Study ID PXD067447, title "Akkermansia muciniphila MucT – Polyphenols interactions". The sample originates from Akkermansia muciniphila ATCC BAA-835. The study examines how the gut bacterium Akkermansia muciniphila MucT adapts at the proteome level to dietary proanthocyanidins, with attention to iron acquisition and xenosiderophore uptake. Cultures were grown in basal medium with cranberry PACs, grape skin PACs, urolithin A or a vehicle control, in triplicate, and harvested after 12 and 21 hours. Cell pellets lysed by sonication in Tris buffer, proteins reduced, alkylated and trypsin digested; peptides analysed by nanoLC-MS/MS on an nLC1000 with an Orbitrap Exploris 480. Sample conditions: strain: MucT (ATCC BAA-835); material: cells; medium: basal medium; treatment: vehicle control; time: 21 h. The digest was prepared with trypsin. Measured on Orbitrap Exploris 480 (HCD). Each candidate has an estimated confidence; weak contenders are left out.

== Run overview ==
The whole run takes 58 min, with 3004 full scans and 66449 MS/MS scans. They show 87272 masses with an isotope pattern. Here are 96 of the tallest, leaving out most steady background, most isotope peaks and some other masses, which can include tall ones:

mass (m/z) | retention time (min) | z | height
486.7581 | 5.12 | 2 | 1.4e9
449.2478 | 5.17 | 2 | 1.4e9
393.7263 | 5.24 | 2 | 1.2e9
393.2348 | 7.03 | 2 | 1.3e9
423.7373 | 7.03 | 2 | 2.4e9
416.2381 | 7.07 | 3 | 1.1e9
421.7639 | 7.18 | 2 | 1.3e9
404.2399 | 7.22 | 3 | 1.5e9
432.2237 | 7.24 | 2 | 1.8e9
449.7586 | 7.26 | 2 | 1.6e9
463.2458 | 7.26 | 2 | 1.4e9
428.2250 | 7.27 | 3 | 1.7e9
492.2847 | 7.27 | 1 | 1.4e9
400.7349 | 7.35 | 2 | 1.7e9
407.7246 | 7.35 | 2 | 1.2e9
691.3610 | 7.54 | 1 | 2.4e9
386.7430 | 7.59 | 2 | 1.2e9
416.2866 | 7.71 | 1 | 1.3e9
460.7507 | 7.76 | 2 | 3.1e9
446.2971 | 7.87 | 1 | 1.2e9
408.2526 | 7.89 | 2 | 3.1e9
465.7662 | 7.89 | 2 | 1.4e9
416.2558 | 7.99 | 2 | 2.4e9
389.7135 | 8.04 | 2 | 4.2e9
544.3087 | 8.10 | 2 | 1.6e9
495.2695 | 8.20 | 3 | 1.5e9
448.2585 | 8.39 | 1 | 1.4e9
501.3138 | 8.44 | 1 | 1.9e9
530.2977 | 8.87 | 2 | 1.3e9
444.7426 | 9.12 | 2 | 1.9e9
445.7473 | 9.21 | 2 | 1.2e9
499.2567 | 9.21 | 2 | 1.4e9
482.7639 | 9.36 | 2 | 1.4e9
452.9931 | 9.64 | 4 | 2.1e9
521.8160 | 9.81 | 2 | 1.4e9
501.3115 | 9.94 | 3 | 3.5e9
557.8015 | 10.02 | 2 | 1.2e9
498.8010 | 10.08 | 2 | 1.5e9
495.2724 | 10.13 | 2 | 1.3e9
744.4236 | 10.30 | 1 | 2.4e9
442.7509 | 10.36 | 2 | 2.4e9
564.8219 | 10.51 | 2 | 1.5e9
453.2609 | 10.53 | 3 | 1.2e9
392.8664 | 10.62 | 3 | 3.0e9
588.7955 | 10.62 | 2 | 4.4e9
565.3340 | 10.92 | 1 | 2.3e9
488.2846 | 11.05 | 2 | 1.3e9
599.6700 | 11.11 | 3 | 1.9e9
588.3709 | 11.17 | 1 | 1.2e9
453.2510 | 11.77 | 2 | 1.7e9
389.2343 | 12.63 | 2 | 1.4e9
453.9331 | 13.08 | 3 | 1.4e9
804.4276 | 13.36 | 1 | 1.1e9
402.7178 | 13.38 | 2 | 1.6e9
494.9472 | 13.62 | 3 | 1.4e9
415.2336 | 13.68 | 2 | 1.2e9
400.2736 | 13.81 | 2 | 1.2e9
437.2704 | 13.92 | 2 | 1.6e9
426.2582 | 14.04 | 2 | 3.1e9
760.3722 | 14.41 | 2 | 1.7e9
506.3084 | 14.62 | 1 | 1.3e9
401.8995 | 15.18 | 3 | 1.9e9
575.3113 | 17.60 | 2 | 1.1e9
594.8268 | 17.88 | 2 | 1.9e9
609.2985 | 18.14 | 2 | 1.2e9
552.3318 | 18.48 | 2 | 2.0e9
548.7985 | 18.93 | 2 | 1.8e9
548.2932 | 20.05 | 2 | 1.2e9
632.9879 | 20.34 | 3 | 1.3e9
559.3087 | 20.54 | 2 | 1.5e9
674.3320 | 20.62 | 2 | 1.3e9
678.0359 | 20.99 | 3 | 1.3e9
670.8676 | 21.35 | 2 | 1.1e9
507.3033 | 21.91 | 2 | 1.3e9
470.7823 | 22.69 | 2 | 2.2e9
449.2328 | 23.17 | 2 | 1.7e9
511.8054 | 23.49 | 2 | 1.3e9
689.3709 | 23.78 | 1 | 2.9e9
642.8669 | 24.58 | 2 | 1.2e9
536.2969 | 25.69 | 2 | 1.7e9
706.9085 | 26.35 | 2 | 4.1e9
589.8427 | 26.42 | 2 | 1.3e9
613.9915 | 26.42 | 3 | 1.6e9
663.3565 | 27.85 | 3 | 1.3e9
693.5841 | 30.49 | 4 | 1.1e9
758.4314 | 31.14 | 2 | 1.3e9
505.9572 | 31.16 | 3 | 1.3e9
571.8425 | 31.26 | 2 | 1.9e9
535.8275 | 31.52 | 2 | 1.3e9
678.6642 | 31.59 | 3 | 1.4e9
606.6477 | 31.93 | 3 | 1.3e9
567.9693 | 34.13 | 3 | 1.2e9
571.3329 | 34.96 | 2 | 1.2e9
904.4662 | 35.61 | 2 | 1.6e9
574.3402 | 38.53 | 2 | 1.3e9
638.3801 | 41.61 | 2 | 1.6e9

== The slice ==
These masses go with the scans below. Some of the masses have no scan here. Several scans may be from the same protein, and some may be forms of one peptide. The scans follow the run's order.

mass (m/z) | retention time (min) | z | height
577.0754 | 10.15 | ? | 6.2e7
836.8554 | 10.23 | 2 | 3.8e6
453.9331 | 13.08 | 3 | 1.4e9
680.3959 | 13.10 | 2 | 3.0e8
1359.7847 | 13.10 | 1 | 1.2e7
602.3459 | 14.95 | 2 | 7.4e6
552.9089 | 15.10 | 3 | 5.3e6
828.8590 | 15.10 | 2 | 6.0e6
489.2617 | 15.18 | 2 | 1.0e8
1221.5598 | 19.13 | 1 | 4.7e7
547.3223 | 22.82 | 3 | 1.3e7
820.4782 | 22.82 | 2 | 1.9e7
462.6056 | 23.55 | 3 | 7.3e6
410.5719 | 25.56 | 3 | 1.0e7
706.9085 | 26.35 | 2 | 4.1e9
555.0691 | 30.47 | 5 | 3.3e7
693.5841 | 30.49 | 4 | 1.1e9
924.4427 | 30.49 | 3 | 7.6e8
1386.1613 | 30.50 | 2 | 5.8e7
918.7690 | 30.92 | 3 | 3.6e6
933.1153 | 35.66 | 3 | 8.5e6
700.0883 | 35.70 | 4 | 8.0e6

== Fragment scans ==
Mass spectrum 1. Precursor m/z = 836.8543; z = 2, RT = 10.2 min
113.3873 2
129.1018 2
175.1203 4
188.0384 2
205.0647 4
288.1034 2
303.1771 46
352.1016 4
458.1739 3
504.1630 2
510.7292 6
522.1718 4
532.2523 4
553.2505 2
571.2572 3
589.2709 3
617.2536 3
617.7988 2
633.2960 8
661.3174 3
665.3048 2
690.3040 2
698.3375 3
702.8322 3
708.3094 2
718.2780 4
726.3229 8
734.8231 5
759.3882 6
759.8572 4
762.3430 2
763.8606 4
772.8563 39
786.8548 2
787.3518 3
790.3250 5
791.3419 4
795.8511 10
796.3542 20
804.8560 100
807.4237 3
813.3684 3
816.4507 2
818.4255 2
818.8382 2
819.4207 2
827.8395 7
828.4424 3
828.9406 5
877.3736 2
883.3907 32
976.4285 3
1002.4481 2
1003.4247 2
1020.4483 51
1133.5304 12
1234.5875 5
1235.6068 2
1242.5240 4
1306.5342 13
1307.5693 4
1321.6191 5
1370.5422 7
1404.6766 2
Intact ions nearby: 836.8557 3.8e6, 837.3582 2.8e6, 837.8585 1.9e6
Potential peptides:
1) GM(ox)M(ox)STIHSYTNDQR [very strong, 99%]
Protein: Glyceraldehyde-3-phosphate dehydrogenase (Amuc_1417, B2UKW7)
Ions assigned:
y1+: 175.1203
b2+: 205.0647
b3-CH4SO+: 288.1034
y2+: 303.1771
b3+: 352.1016
y8++: 510.7292
b5-H2O+: 522.1718
y4+: 532.2523
b6-CH4SO+: 589.2709
y10++: 617.7988
y5+: 633.2960
y11++: 661.3174
y12-CH4SO++: 702.8322
y12-NH3++: 726.3229
y12++: 734.8231
b7+: 790.3250
y6+: 796.3542
p-CH4SO++: 804.8560
p-H2O++: 827.8395
y7+: 883.3907
b9-CH4SO+: 976.4285
y8-H2O+: 1002.4481
y8-NH3+: 1003.4247
y8+: 1020.4483
y9+: 1133.5304
y10+: 1234.5875
b12-CH4SO+: 1306.5342
y11+: 1321.6191
b12+: 1370.5422

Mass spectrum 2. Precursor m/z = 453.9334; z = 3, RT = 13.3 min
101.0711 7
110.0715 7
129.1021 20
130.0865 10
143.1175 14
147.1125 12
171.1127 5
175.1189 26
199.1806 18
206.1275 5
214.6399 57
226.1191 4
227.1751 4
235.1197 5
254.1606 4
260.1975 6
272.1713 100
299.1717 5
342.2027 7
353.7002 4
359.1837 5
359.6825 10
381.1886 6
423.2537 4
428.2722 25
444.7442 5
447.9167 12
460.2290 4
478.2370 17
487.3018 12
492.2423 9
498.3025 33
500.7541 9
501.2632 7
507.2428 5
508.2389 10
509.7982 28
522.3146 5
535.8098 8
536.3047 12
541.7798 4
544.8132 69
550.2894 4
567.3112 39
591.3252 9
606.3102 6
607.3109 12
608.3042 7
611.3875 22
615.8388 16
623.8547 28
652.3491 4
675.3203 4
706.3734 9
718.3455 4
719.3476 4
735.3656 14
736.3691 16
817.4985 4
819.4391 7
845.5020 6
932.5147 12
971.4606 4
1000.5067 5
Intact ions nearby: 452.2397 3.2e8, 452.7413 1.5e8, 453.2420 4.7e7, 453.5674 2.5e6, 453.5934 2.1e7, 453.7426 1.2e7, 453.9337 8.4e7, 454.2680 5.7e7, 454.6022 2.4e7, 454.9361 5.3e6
Potential peptides:
1) ILDLPHKDPRR [very strong, 99%]
Protein: Glyceraldehyde-3-phosphate dehydrogenase (Amuc_1417, B2UKW7)
Ions assigned:
imm(H): 110.0715
y1+: 175.1189
a2+: 199.1806
y3-NH3++: 206.1275
y3++: 214.6399
b2+: 227.1751
b3+: 342.2027
int. HKD: 381.1886
y3+: 428.2722
y7-NH3++: 444.7442
int. PHKD: 478.2370
y8++: 509.7982
y9++: 567.3112
y10++: 623.8547
b7+: 817.4985
b8+: 932.5147

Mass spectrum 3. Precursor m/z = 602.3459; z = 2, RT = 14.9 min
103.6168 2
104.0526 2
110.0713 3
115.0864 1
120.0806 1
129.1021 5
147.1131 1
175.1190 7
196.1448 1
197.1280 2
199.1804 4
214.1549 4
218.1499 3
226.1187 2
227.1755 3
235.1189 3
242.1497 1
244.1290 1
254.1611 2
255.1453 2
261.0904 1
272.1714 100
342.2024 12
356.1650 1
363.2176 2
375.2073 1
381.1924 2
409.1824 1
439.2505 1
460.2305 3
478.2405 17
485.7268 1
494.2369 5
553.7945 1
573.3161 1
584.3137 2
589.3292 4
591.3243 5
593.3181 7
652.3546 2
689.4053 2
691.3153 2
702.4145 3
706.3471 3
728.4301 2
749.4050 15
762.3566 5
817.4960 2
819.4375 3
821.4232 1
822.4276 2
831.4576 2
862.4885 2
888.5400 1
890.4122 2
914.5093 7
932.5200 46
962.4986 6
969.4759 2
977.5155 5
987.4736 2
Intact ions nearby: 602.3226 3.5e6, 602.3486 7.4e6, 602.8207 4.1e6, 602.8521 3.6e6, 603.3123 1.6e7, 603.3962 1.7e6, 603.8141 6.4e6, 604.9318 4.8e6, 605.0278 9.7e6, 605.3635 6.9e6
Compared with scan 2, this peptide measures about 156.10 Da lighter. Shared peaks include scan 2's b2+, b3+, b7+, b8+ and y1+. Moved by the same mass: that scan's y3+ to 272.1714 (y2+ here).
Potential peptides:
1) ILDLPHKDPR [very strong, 99%]
Protein: Glyceraldehyde-3-phosphate dehydrogenase (Amuc_1417, B2UKW7)
Ions assigned:
imm(H): 110.0713
y1+: 175.1190
a2+: 199.1804
b2+: 227.1755
int. PH: 235.1189
int. KD: 244.1290
y2-H2O+: 254.1611
y2-NH3+: 255.1453
y2+: 272.1714
b3+: 342.2024
y6++: 375.2073
int. PHKD: 478.2405
y5+: 652.3546
y6+: 749.4050
b7+: 817.4960
y7+: 862.4885
b8-H2O+: 914.5093
b8+: 932.5200
y8+: 977.5155
Likely interfering peptide: QIMELGAKDAK (2+), giving y1+ 147.1131, y2+ 218.1499, b2+ 242.1497, y6+ 589.3292, y7+ 702.4145, y8+ 831.4576, y9+ 962.4986

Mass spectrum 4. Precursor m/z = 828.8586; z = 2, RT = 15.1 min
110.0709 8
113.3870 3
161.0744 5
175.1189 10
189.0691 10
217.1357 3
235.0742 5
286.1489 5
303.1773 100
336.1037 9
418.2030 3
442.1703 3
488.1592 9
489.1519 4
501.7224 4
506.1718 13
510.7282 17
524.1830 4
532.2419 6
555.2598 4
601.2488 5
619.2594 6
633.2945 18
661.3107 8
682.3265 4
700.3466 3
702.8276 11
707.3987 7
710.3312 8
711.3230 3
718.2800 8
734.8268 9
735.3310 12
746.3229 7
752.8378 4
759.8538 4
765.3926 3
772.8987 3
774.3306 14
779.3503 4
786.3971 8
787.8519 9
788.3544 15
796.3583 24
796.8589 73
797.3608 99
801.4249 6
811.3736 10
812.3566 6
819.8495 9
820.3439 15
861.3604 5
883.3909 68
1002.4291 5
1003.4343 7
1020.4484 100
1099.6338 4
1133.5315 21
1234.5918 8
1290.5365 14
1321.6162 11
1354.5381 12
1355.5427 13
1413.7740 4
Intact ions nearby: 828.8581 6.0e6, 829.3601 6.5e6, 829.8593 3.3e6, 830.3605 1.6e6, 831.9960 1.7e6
Against scan 1, the neutral mass is about 15.99 Da lighter. Recurring here: scan 1's y6+, y7+, y8+, y8++, y9+, y11+, y11++ and y12++. Shifted by that mass: that scan's b2+ to 189.0691, b3+ to 336.1037, b7+ to 774.3306, b12+ to 1354.5381.
Potential peptides:
1) GMM(ox)STIHSYTNDQR [very strong, 99%]
Protein: Glyceraldehyde-3-phosphate dehydrogenase (Amuc_1417, B2UKW7)
Ions assigned:
imm(H): 110.0709
a2+: 161.0744
y1+: 175.1189
b2+: 189.0691
int. M(ox)S: 235.0742
y2-NH3+: 286.1489
y2+: 303.1773
b3+: 336.1037
y3+: 418.2030
y8-H2O++: 501.7224
b5-H2O+: 506.1718
y8++: 510.7282
b5+: 524.1830
y4+: 532.2419
b6-H2O+: 619.2594
y5+: 633.2945
y11++: 661.3107
y12-CH4SO++: 702.8276
b7-CH4SO+: 710.3312
y12++: 734.8268
y12++ isotope: 735.3310
b7+: 774.3306
y6+: 796.3583
p-CH4SO++: 796.8589
b8-CH4SO+: 797.3608
p-H2O++: 819.8495
p-NH3++: 820.3439
b8+: 861.3604
y7+: 883.3909
y8-H2O+: 1002.4291
y8+: 1020.4484
y9+: 1133.5315
b12-CH4SO+: 1290.5365
y11+: 1321.6162
b12+: 1354.5381
b12+ isotope: 1355.5427

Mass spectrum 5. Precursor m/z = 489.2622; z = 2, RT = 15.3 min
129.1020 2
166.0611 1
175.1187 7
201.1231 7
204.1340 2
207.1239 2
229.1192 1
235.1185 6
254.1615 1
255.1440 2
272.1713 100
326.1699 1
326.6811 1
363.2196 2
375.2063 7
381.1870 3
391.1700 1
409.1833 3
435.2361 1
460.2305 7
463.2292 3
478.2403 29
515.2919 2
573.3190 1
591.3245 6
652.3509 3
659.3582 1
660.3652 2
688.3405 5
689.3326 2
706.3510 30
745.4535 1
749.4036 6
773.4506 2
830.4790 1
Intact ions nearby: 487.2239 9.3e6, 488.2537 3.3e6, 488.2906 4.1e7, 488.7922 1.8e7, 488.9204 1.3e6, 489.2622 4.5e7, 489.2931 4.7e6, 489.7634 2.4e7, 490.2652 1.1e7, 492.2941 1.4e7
Relative to scan 3, the neutral mass is about 226.17 Da lighter. Shared peaks include that scan's y1+, y2+, y5+, y6+ and y6++. Shifted by that mass: that scan's b7+ to 591.3245 (b5+ here), b8+ to 706.3510 (b6+ here).
Potential peptides:
1) DLPHKDPR [very strong, 99%]
Protein: Glyceraldehyde-3-phosphate dehydrogenase (Amuc_1417, B2UKW7)
Ions assigned:
y1+: 175.1187
a2+: 201.1231
int. PH-CO: 207.1239
b2+: 229.1192
int. PH: 235.1185
y2-H2O+: 254.1615
y2-NH3+: 255.1440
y2+: 272.1713
b3+: 326.1699
y5++: 326.6811
y6++: 375.2063
int. HKD: 381.1870
a4+: 435.2361
b4+: 463.2292
int. PHKD: 478.2403
y4+: 515.2919
b5-H2O+: 573.3190
b5+: 591.3245
y5+: 652.3509
b6-H2O+: 688.3405
b6+: 706.3510
y6+: 749.4036

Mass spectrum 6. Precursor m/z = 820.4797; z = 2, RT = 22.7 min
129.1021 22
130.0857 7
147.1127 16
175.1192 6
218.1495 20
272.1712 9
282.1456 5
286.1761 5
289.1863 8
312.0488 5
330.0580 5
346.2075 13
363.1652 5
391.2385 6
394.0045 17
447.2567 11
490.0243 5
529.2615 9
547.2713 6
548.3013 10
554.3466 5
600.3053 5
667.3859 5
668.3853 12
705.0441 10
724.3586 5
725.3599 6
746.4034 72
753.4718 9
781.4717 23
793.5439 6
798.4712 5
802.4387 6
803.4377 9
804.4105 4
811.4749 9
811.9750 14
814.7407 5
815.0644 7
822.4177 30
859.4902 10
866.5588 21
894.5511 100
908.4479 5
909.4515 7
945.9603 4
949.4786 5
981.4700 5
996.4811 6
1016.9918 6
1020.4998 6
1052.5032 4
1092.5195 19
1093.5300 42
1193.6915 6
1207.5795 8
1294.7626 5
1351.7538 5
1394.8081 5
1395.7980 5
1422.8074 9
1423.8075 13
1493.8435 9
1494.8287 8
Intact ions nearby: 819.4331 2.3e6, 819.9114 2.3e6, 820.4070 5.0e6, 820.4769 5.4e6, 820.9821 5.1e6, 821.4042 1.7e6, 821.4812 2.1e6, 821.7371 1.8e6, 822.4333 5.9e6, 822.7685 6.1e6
Potential peptides:
1) ARAAAINIIPTTTGAAK [very strong, 99%]
Protein: Glyceraldehyde-3-phosphate dehydrogenase (Amuc_1417, B2UKW7)
Ions assigned:
y1-H2O+: 129.1021
y1-NH3+: 130.0857
y1+: 147.1127
y2+: 218.1495
y3+: 289.1863
y4+: 346.2075
b8++: 391.2385
y5+: 447.2567
int. PTTTGA: 529.2615
y6+: 548.3013
b6+: 554.3466
b14-H2O++: 667.3859
b7+: 668.3853
y8+: 746.4034
a8+: 753.4718
b8+: 781.4717
p-H2O++: 811.4749
p-NH3++: 811.9750
y9+: 859.4902
a9+: 866.5588
b9+: 894.5511
b12+: 1193.6915
b13+: 1294.7626
b14+: 1351.7538
y15-H2O+: 1394.8081
y15-NH3+: 1395.7980
b15+: 1422.8074
b15+ isotope: 1423.8075
b16+: 1493.8435

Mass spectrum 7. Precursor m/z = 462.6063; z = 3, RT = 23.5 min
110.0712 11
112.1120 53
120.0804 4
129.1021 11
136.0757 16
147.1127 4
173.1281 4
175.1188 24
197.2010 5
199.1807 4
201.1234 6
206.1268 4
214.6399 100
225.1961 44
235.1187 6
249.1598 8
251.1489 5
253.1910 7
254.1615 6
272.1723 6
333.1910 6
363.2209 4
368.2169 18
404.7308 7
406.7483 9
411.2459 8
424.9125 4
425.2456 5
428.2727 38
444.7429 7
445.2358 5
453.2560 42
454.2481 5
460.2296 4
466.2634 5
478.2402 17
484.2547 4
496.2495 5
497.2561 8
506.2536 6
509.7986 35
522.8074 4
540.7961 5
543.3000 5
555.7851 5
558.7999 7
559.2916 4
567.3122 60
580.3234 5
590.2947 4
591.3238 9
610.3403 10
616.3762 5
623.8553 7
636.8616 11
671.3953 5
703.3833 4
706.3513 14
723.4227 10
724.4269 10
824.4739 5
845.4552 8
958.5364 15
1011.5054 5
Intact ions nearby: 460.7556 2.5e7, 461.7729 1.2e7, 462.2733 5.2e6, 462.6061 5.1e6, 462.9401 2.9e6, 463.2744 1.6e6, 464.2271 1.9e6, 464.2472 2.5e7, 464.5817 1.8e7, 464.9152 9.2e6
Compared with scan 2, the neutral mass is about 26.02 Da heavier. Shared peaks include that scan's y1+, y3+, y3++, y8++, y9++ and y10++. Moved by the same mass: that scan's b2+ to 253.1910, b3+ to 368.2169, b8+ to 958.5364.
Potential peptides:
1) (+26)-ILDLPHKDPRR [strong, 85%]
Protein: Glyceraldehyde-3-phosphate dehydrogenase (Amuc_1417, B2UKW7)
Ions assigned:
imm(H): 110.0712
a1+: 112.1120
y1+: 175.1188
y3-NH3++: 206.1268
y3++: 214.6399
a2+: 225.1961
int. PH: 235.1187
b2+: 253.1910
int. PR: 254.1615
b3+: 368.2169
y6++: 404.7308
y3-NH3+: 411.2459
y3+: 428.2727
y7-NH3++: 444.7429
y7++: 453.2560
int. PHKD: 478.2402
y8++: 509.7986
y4+: 543.3000
y9-NH3++: 558.7999
y9++: 567.3122
y10++: 623.8553
y5+: 671.3953
b8+: 958.5364

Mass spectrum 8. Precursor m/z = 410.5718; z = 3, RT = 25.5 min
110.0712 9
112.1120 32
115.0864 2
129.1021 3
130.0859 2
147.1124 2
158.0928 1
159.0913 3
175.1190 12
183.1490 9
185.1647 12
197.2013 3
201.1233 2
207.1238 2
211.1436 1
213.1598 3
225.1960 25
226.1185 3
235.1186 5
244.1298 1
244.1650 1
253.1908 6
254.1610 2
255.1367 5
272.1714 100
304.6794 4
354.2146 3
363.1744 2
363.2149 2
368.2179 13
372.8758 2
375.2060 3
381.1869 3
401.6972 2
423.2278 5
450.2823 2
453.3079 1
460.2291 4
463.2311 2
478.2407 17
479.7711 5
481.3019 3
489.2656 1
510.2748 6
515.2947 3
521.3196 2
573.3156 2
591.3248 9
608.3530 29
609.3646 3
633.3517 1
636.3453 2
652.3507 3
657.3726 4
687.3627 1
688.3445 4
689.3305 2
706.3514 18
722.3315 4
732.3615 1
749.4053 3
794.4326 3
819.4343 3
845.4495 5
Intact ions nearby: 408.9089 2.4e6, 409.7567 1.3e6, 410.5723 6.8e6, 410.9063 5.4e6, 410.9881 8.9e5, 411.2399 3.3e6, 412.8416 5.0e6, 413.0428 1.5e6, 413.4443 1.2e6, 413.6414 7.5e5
Relative to scan 3, this peptide measures about 26.02 Da heavier. Recurring here: that scan's y1+, y2+, y5+, y6+ and y6++. Shifted by that mass: that scan's b2+ to 253.1908, b3+ to 368.2179.
Potential peptides:
1) (+26)-ILDLPHKDPR [strong, 90%]
Protein: Glyceraldehyde-3-phosphate dehydrogenase (Amuc_1417, B2UKW7)
Ions assigned:
imm(H): 110.0712
a1+: 112.1120
y1-NH3+: 158.0928
y1+: 175.1190
int. LP-CO: 183.1490
int. PH-CO: 207.1238
int. LP: 211.1436
a2+: 225.1960
int. PH: 235.1186
int. KD: 244.1298
b2+: 253.1908
y2-H2O+: 254.1610
y2+: 272.1714
int. PHK: 363.2149
b3+: 368.2179
y6++: 375.2060
int. HKD: 381.1869
a4+: 453.3079
int. DLPH: 463.2311
int. PHKD: 478.2407
b8++: 479.7711
b4+: 481.3019
y8++: 489.2656
y4+: 515.2947
y5+: 652.3507
y6+: 749.4053

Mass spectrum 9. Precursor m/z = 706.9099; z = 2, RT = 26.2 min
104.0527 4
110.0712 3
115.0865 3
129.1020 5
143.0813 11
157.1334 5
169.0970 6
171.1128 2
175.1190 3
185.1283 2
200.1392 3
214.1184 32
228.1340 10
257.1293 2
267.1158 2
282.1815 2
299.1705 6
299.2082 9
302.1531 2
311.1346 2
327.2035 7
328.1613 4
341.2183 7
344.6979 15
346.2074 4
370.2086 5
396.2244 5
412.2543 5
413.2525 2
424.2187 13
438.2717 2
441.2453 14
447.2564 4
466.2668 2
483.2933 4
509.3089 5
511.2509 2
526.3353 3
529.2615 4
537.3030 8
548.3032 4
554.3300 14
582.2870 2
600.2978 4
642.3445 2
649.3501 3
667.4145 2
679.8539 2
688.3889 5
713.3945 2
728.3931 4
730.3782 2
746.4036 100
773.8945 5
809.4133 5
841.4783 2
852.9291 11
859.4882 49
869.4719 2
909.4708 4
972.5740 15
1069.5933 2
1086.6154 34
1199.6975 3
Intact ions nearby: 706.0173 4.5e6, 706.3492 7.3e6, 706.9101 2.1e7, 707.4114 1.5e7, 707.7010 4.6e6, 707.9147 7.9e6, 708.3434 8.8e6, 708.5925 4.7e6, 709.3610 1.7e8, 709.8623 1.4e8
Compared with scan 6, the neutral mass is about 227.14 Da lighter. Recurring here: scan 6's y4+, y5+, y6+, y8+ and y9+. Shifted by that mass: scan 6's b6+ to 327.2035 (b4+ here), b7+ to 441.2453 (b5+ here), b8+ to 554.3300 (b6+ here), b9+ to 667.4145 (b7+ here).
Potential peptides:
1) AAAINIIPTTTGAAK [very strong, 99%]
Protein: Glyceraldehyde-3-phosphate dehydrogenase (Amuc_1417, B2UKW7)
Ions assigned:
a2+: 115.0865
y1-H2O+: 129.1020
b2+: 143.0813
int. AI-CO: 157.1334
int. AI: 185.1283
y2-H2O+: 200.1392
b3+: 214.1184
int. IN: 228.1340
int. AIN: 299.1705
a4+: 299.2082
b4+: 327.2035
int. INI: 341.2183
y4+: 346.2074
int. AAIN: 370.2086
int. AINI: 412.2543
a5+: 413.2525
b5-NH3+: 424.2187
int. NIIP: 438.2717
b5+: 441.2453
y5+: 447.2564
a6+: 526.3353
int. PTTTGA: 529.2615
b6-NH3+: 537.3030
y6+: 548.3032
b6+: 554.3300
y7+: 649.3501
b7+: 667.4145
y8-H2O+: 728.3931
y8+: 746.4036
y9-H2O+: 841.4783
y9+: 859.4882
y10+: 972.5740
y11-NH3+: 1069.5933
y11+: 1086.6154
y12+: 1199.6975

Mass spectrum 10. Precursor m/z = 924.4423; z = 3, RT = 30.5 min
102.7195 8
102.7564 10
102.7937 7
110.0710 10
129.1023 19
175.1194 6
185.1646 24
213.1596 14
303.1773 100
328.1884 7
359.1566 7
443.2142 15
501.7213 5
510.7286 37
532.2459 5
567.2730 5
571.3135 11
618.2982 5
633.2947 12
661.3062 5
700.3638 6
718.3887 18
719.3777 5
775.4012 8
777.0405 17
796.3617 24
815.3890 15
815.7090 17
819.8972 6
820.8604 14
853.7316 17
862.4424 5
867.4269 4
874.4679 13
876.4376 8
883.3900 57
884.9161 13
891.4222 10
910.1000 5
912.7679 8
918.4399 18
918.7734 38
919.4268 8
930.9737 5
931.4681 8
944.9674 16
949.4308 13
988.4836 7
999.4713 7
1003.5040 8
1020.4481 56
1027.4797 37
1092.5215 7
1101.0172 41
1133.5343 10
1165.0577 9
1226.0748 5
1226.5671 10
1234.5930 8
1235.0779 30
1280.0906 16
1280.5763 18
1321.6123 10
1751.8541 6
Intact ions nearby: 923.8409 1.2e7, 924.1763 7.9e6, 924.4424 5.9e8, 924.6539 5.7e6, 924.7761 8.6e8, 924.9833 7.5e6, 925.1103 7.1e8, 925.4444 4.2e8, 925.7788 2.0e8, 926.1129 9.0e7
Compared with scan 1, the neutral mass is about 1098.61 Da heavier. Recurring here: scan 1's y6+, y7+, y8+, y8++, y9+, y10+, y11+ and y11++.
Potential peptides:
1) VLDDKFGVEKGMMSTIHSYTNDQR [very strong, 99%]
Protein: Glyceraldehyde-3-phosphate dehydrogenase (Amuc_1417, B2UKW7)
Ions assigned:
imm(H): 110.0710
y1+: 175.1194
a2+: 185.1646
b2+: 213.1596
y2+: 303.1773
b3+: 328.1884
int. DDK: 359.1566
b4+: 443.2142
y8-H2O++: 501.7213
y8++: 510.7286
y4+: 532.2459
y9++: 567.2730
b5+: 571.3135
y5+: 633.2947
y11++: 661.3062
b6-H2O+: 700.3638
b7+: 775.4012
y6+: 796.3617
y21+++: 815.3890
b15++: 819.8972
y14++: 820.8604
y22+++: 853.7316
b16-H2O++: 867.4269
b8+: 874.4679
b16++: 876.4376
y7+: 883.3900
y15++: 884.9161
y23+++: 891.4222
p-H2O+++: 918.4399
p-NH3+++: 918.7734
b17++: 944.9674
y16++: 949.4308
b18++: 988.4836
b9+: 1003.5040
y8+: 1020.4481
y18++: 1027.4797
y19++: 1101.0172
y9+: 1133.5343
y20++: 1165.0577
b22-H2O++: 1226.0748
b22-NH3++: 1226.5671
y10+: 1234.5930
b22++: 1235.0779
y22++: 1280.0906
y11+: 1321.6123
b16+: 1751.8541

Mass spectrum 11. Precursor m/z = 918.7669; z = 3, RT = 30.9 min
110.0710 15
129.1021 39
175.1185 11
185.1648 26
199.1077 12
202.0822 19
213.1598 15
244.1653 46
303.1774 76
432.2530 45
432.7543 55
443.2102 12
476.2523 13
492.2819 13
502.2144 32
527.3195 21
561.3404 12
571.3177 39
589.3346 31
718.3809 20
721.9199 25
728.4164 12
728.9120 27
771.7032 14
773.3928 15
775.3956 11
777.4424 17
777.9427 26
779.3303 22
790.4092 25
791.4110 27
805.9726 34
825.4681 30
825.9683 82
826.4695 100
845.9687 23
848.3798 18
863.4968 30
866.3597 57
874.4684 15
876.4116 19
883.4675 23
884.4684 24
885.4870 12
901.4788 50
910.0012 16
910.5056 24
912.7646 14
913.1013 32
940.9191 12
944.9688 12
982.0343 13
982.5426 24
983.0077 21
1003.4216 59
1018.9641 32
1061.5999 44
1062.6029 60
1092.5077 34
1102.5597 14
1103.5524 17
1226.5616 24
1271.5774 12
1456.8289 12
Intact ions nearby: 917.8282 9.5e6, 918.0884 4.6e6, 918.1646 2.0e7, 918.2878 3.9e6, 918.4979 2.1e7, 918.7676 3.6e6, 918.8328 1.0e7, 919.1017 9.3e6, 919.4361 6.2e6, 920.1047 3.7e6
Relative to scan 10, the neutral mass is about 17.03 Da lighter. Recurring here: that scan's b2+, b4+, b5+, b7+, b8+, b17++, y1+ and y2+. Moved by the same mass, divided by the ion's charge: scan 10's b22++ to 1226.5616, y6+ to 779.3303, y7+ to 866.3597, y8+ to 1003.4216, y8++ to 502.2144.
Potential peptides:
1) VLDDKFGVEKGMMSTIHSYTN(-nh3)DQR [moderate, 70%]
Protein: Glyceraldehyde-3-phosphate dehydrogenase (Amuc_1417, B2UKW7), if the peptide is right
Ions assigned:
imm(H): 110.0710
y1+: 175.1185
a2+: 185.1648
b2+: 213.1598
y2+: 303.1774
b4+: 443.2102
y8++: 502.2144
b5+: 571.3177
b6+: 718.3809
b7+: 775.3956
y6+: 779.3303
y7+: 866.3597
b8+: 874.4684
p-H2O+++: 912.7646
p-NH3+++: 913.1013
y16++: 940.9191
b17++: 944.9688
y8+: 1003.4216
y18++: 1018.9641
y19++: 1092.5077
b22++: 1226.5616
y22++: 1271.5774

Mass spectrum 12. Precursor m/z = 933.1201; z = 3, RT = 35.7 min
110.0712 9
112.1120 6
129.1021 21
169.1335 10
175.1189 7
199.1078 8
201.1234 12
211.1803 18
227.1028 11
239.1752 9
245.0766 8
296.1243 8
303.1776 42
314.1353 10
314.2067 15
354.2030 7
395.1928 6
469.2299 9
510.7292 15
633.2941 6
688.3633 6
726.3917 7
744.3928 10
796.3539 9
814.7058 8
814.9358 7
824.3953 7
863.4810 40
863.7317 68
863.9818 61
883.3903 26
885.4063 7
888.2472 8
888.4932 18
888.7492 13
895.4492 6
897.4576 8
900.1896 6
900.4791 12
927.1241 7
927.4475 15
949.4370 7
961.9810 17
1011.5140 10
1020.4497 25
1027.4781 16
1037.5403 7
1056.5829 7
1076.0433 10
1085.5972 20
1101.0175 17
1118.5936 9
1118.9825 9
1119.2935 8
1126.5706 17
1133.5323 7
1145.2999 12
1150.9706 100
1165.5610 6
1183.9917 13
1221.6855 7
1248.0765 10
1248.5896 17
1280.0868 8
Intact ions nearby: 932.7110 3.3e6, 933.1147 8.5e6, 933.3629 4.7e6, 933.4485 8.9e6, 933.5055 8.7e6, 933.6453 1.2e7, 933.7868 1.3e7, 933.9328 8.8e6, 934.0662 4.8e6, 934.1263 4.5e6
Relative to scan 10, this peptide measures about 26.03 Da heavier. The peaks in common include scan 10's y7+, y8+, y8++, y9+, y16++, y18++, y19++ and y22++. Shifted by that mass, divided by the ion's charge: scan 10's b22++ to 1248.0765.
Potential peptides:
1) (+26)-VLDDKFGVEKGMMSTIHSYTNDQR [strong, 85%]
Protein: Glyceraldehyde-3-phosphate dehydrogenase (Amuc_1417, B2UKW7)
Ions assigned:
imm(H): 110.0712
y1+: 175.1189
a2+: 211.1803
b2+: 239.1752
y2+: 303.1776
b3+: 354.2030
b4+: 469.2299
y8++: 510.7292
y5+: 633.2941
b6+: 744.3928
y6+: 796.3539
b15-NH3++: 824.3953
y7+: 883.3903
b8+: 900.4791
p-NH3+++: 927.4475
y16++: 949.4370
b9-H2O+: 1011.5140
y8+: 1020.4497
y18++: 1027.4781
y19++: 1101.0175
y9+: 1133.5323
b22++: 1248.0765
y22++: 1280.0868

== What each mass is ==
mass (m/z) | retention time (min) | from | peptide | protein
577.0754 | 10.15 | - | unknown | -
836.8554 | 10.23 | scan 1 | GM(ox)M(ox)STIHSYTNDQR | Glyceraldehyde-3-phosphate dehydrogenase (B2UKW7)
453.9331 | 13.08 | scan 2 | ILDLPHKDPRR | Glyceraldehyde-3-phosphate dehydrogenase (B2UKW7)
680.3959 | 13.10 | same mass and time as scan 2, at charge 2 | ILDLPHKDPRR | Glyceraldehyde-3-phosphate dehydrogenase (B2UKW7)
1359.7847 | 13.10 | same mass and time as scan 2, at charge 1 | ILDLPHKDPRR | Glyceraldehyde-3-phosphate dehydrogenase (B2UKW7)
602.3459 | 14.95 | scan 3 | ILDLPHKDPR | Glyceraldehyde-3-phosphate dehydrogenase (B2UKW7)
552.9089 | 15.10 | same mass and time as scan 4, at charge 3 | GMM(ox)STIHSYTNDQR | Glyceraldehyde-3-phosphate dehydrogenase (B2UKW7)
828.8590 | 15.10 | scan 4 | GMM(ox)STIHSYTNDQR | Glyceraldehyde-3-phosphate dehydrogenase (B2UKW7)
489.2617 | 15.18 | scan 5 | DLPHKDPR | Glyceraldehyde-3-phosphate dehydrogenase (B2UKW7)
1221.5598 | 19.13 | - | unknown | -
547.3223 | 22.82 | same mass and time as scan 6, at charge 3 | ARAAAINIIPTTTGAAK | Glyceraldehyde-3-phosphate dehydrogenase (B2UKW7)
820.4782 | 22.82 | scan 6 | ARAAAINIIPTTTGAAK | Glyceraldehyde-3-phosphate dehydrogenase (B2UKW7)
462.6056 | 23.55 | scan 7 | (+26)-ILDLPHKDPRR | Glyceraldehyde-3-phosphate dehydrogenase (B2UKW7)
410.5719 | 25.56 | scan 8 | (+26)-ILDLPHKDPR | Glyceraldehyde-3-phosphate dehydrogenase (B2UKW7)
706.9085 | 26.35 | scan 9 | AAAINIIPTTTGAAK | Glyceraldehyde-3-phosphate dehydrogenase (B2UKW7)
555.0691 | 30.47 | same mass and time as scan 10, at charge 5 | VLDDKFGVEKGMMSTIHSYTNDQR | Glyceraldehyde-3-phosphate dehydrogenase (B2UKW7)
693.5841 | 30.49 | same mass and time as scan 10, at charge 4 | VLDDKFGVEKGMMSTIHSYTNDQR | Glyceraldehyde-3-phosphate dehydrogenase (B2UKW7)
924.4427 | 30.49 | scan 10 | VLDDKFGVEKGMMSTIHSYTNDQR | Glyceraldehyde-3-phosphate dehydrogenase (B2UKW7)
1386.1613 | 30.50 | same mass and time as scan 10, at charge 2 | VLDDKFGVEKGMMSTIHSYTNDQR | Glyceraldehyde-3-phosphate dehydrogenase (B2UKW7)
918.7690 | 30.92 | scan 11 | VLDDKFGVEKGMMSTIHSYTN(-nh3)DQR (uncertain) | Glyceraldehyde-3-phosphate dehydrogenase (B2UKW7), if the peptide is right
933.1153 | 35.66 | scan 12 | (+26)-VLDDKFGVEKGMMSTIHSYTNDQR | Glyceraldehyde-3-phosphate dehydrogenase (B2UKW7)
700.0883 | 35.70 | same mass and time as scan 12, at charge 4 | (+26)-VLDDKFGVEKGMMSTIHSYTNDQR | Glyceraldehyde-3-phosphate dehydrogenase (B2UKW7)

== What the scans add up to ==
- Scans 1, 2, 3, 4, 5, 6, 7, 8, 9, 10 and 12: 7 peptides of Glyceraldehyde-3-phosphate dehydrogenase (Amuc_1417, B2UKW7). These scans cover residues 162-213 of its 341 residues. Scan 11 may belong here too.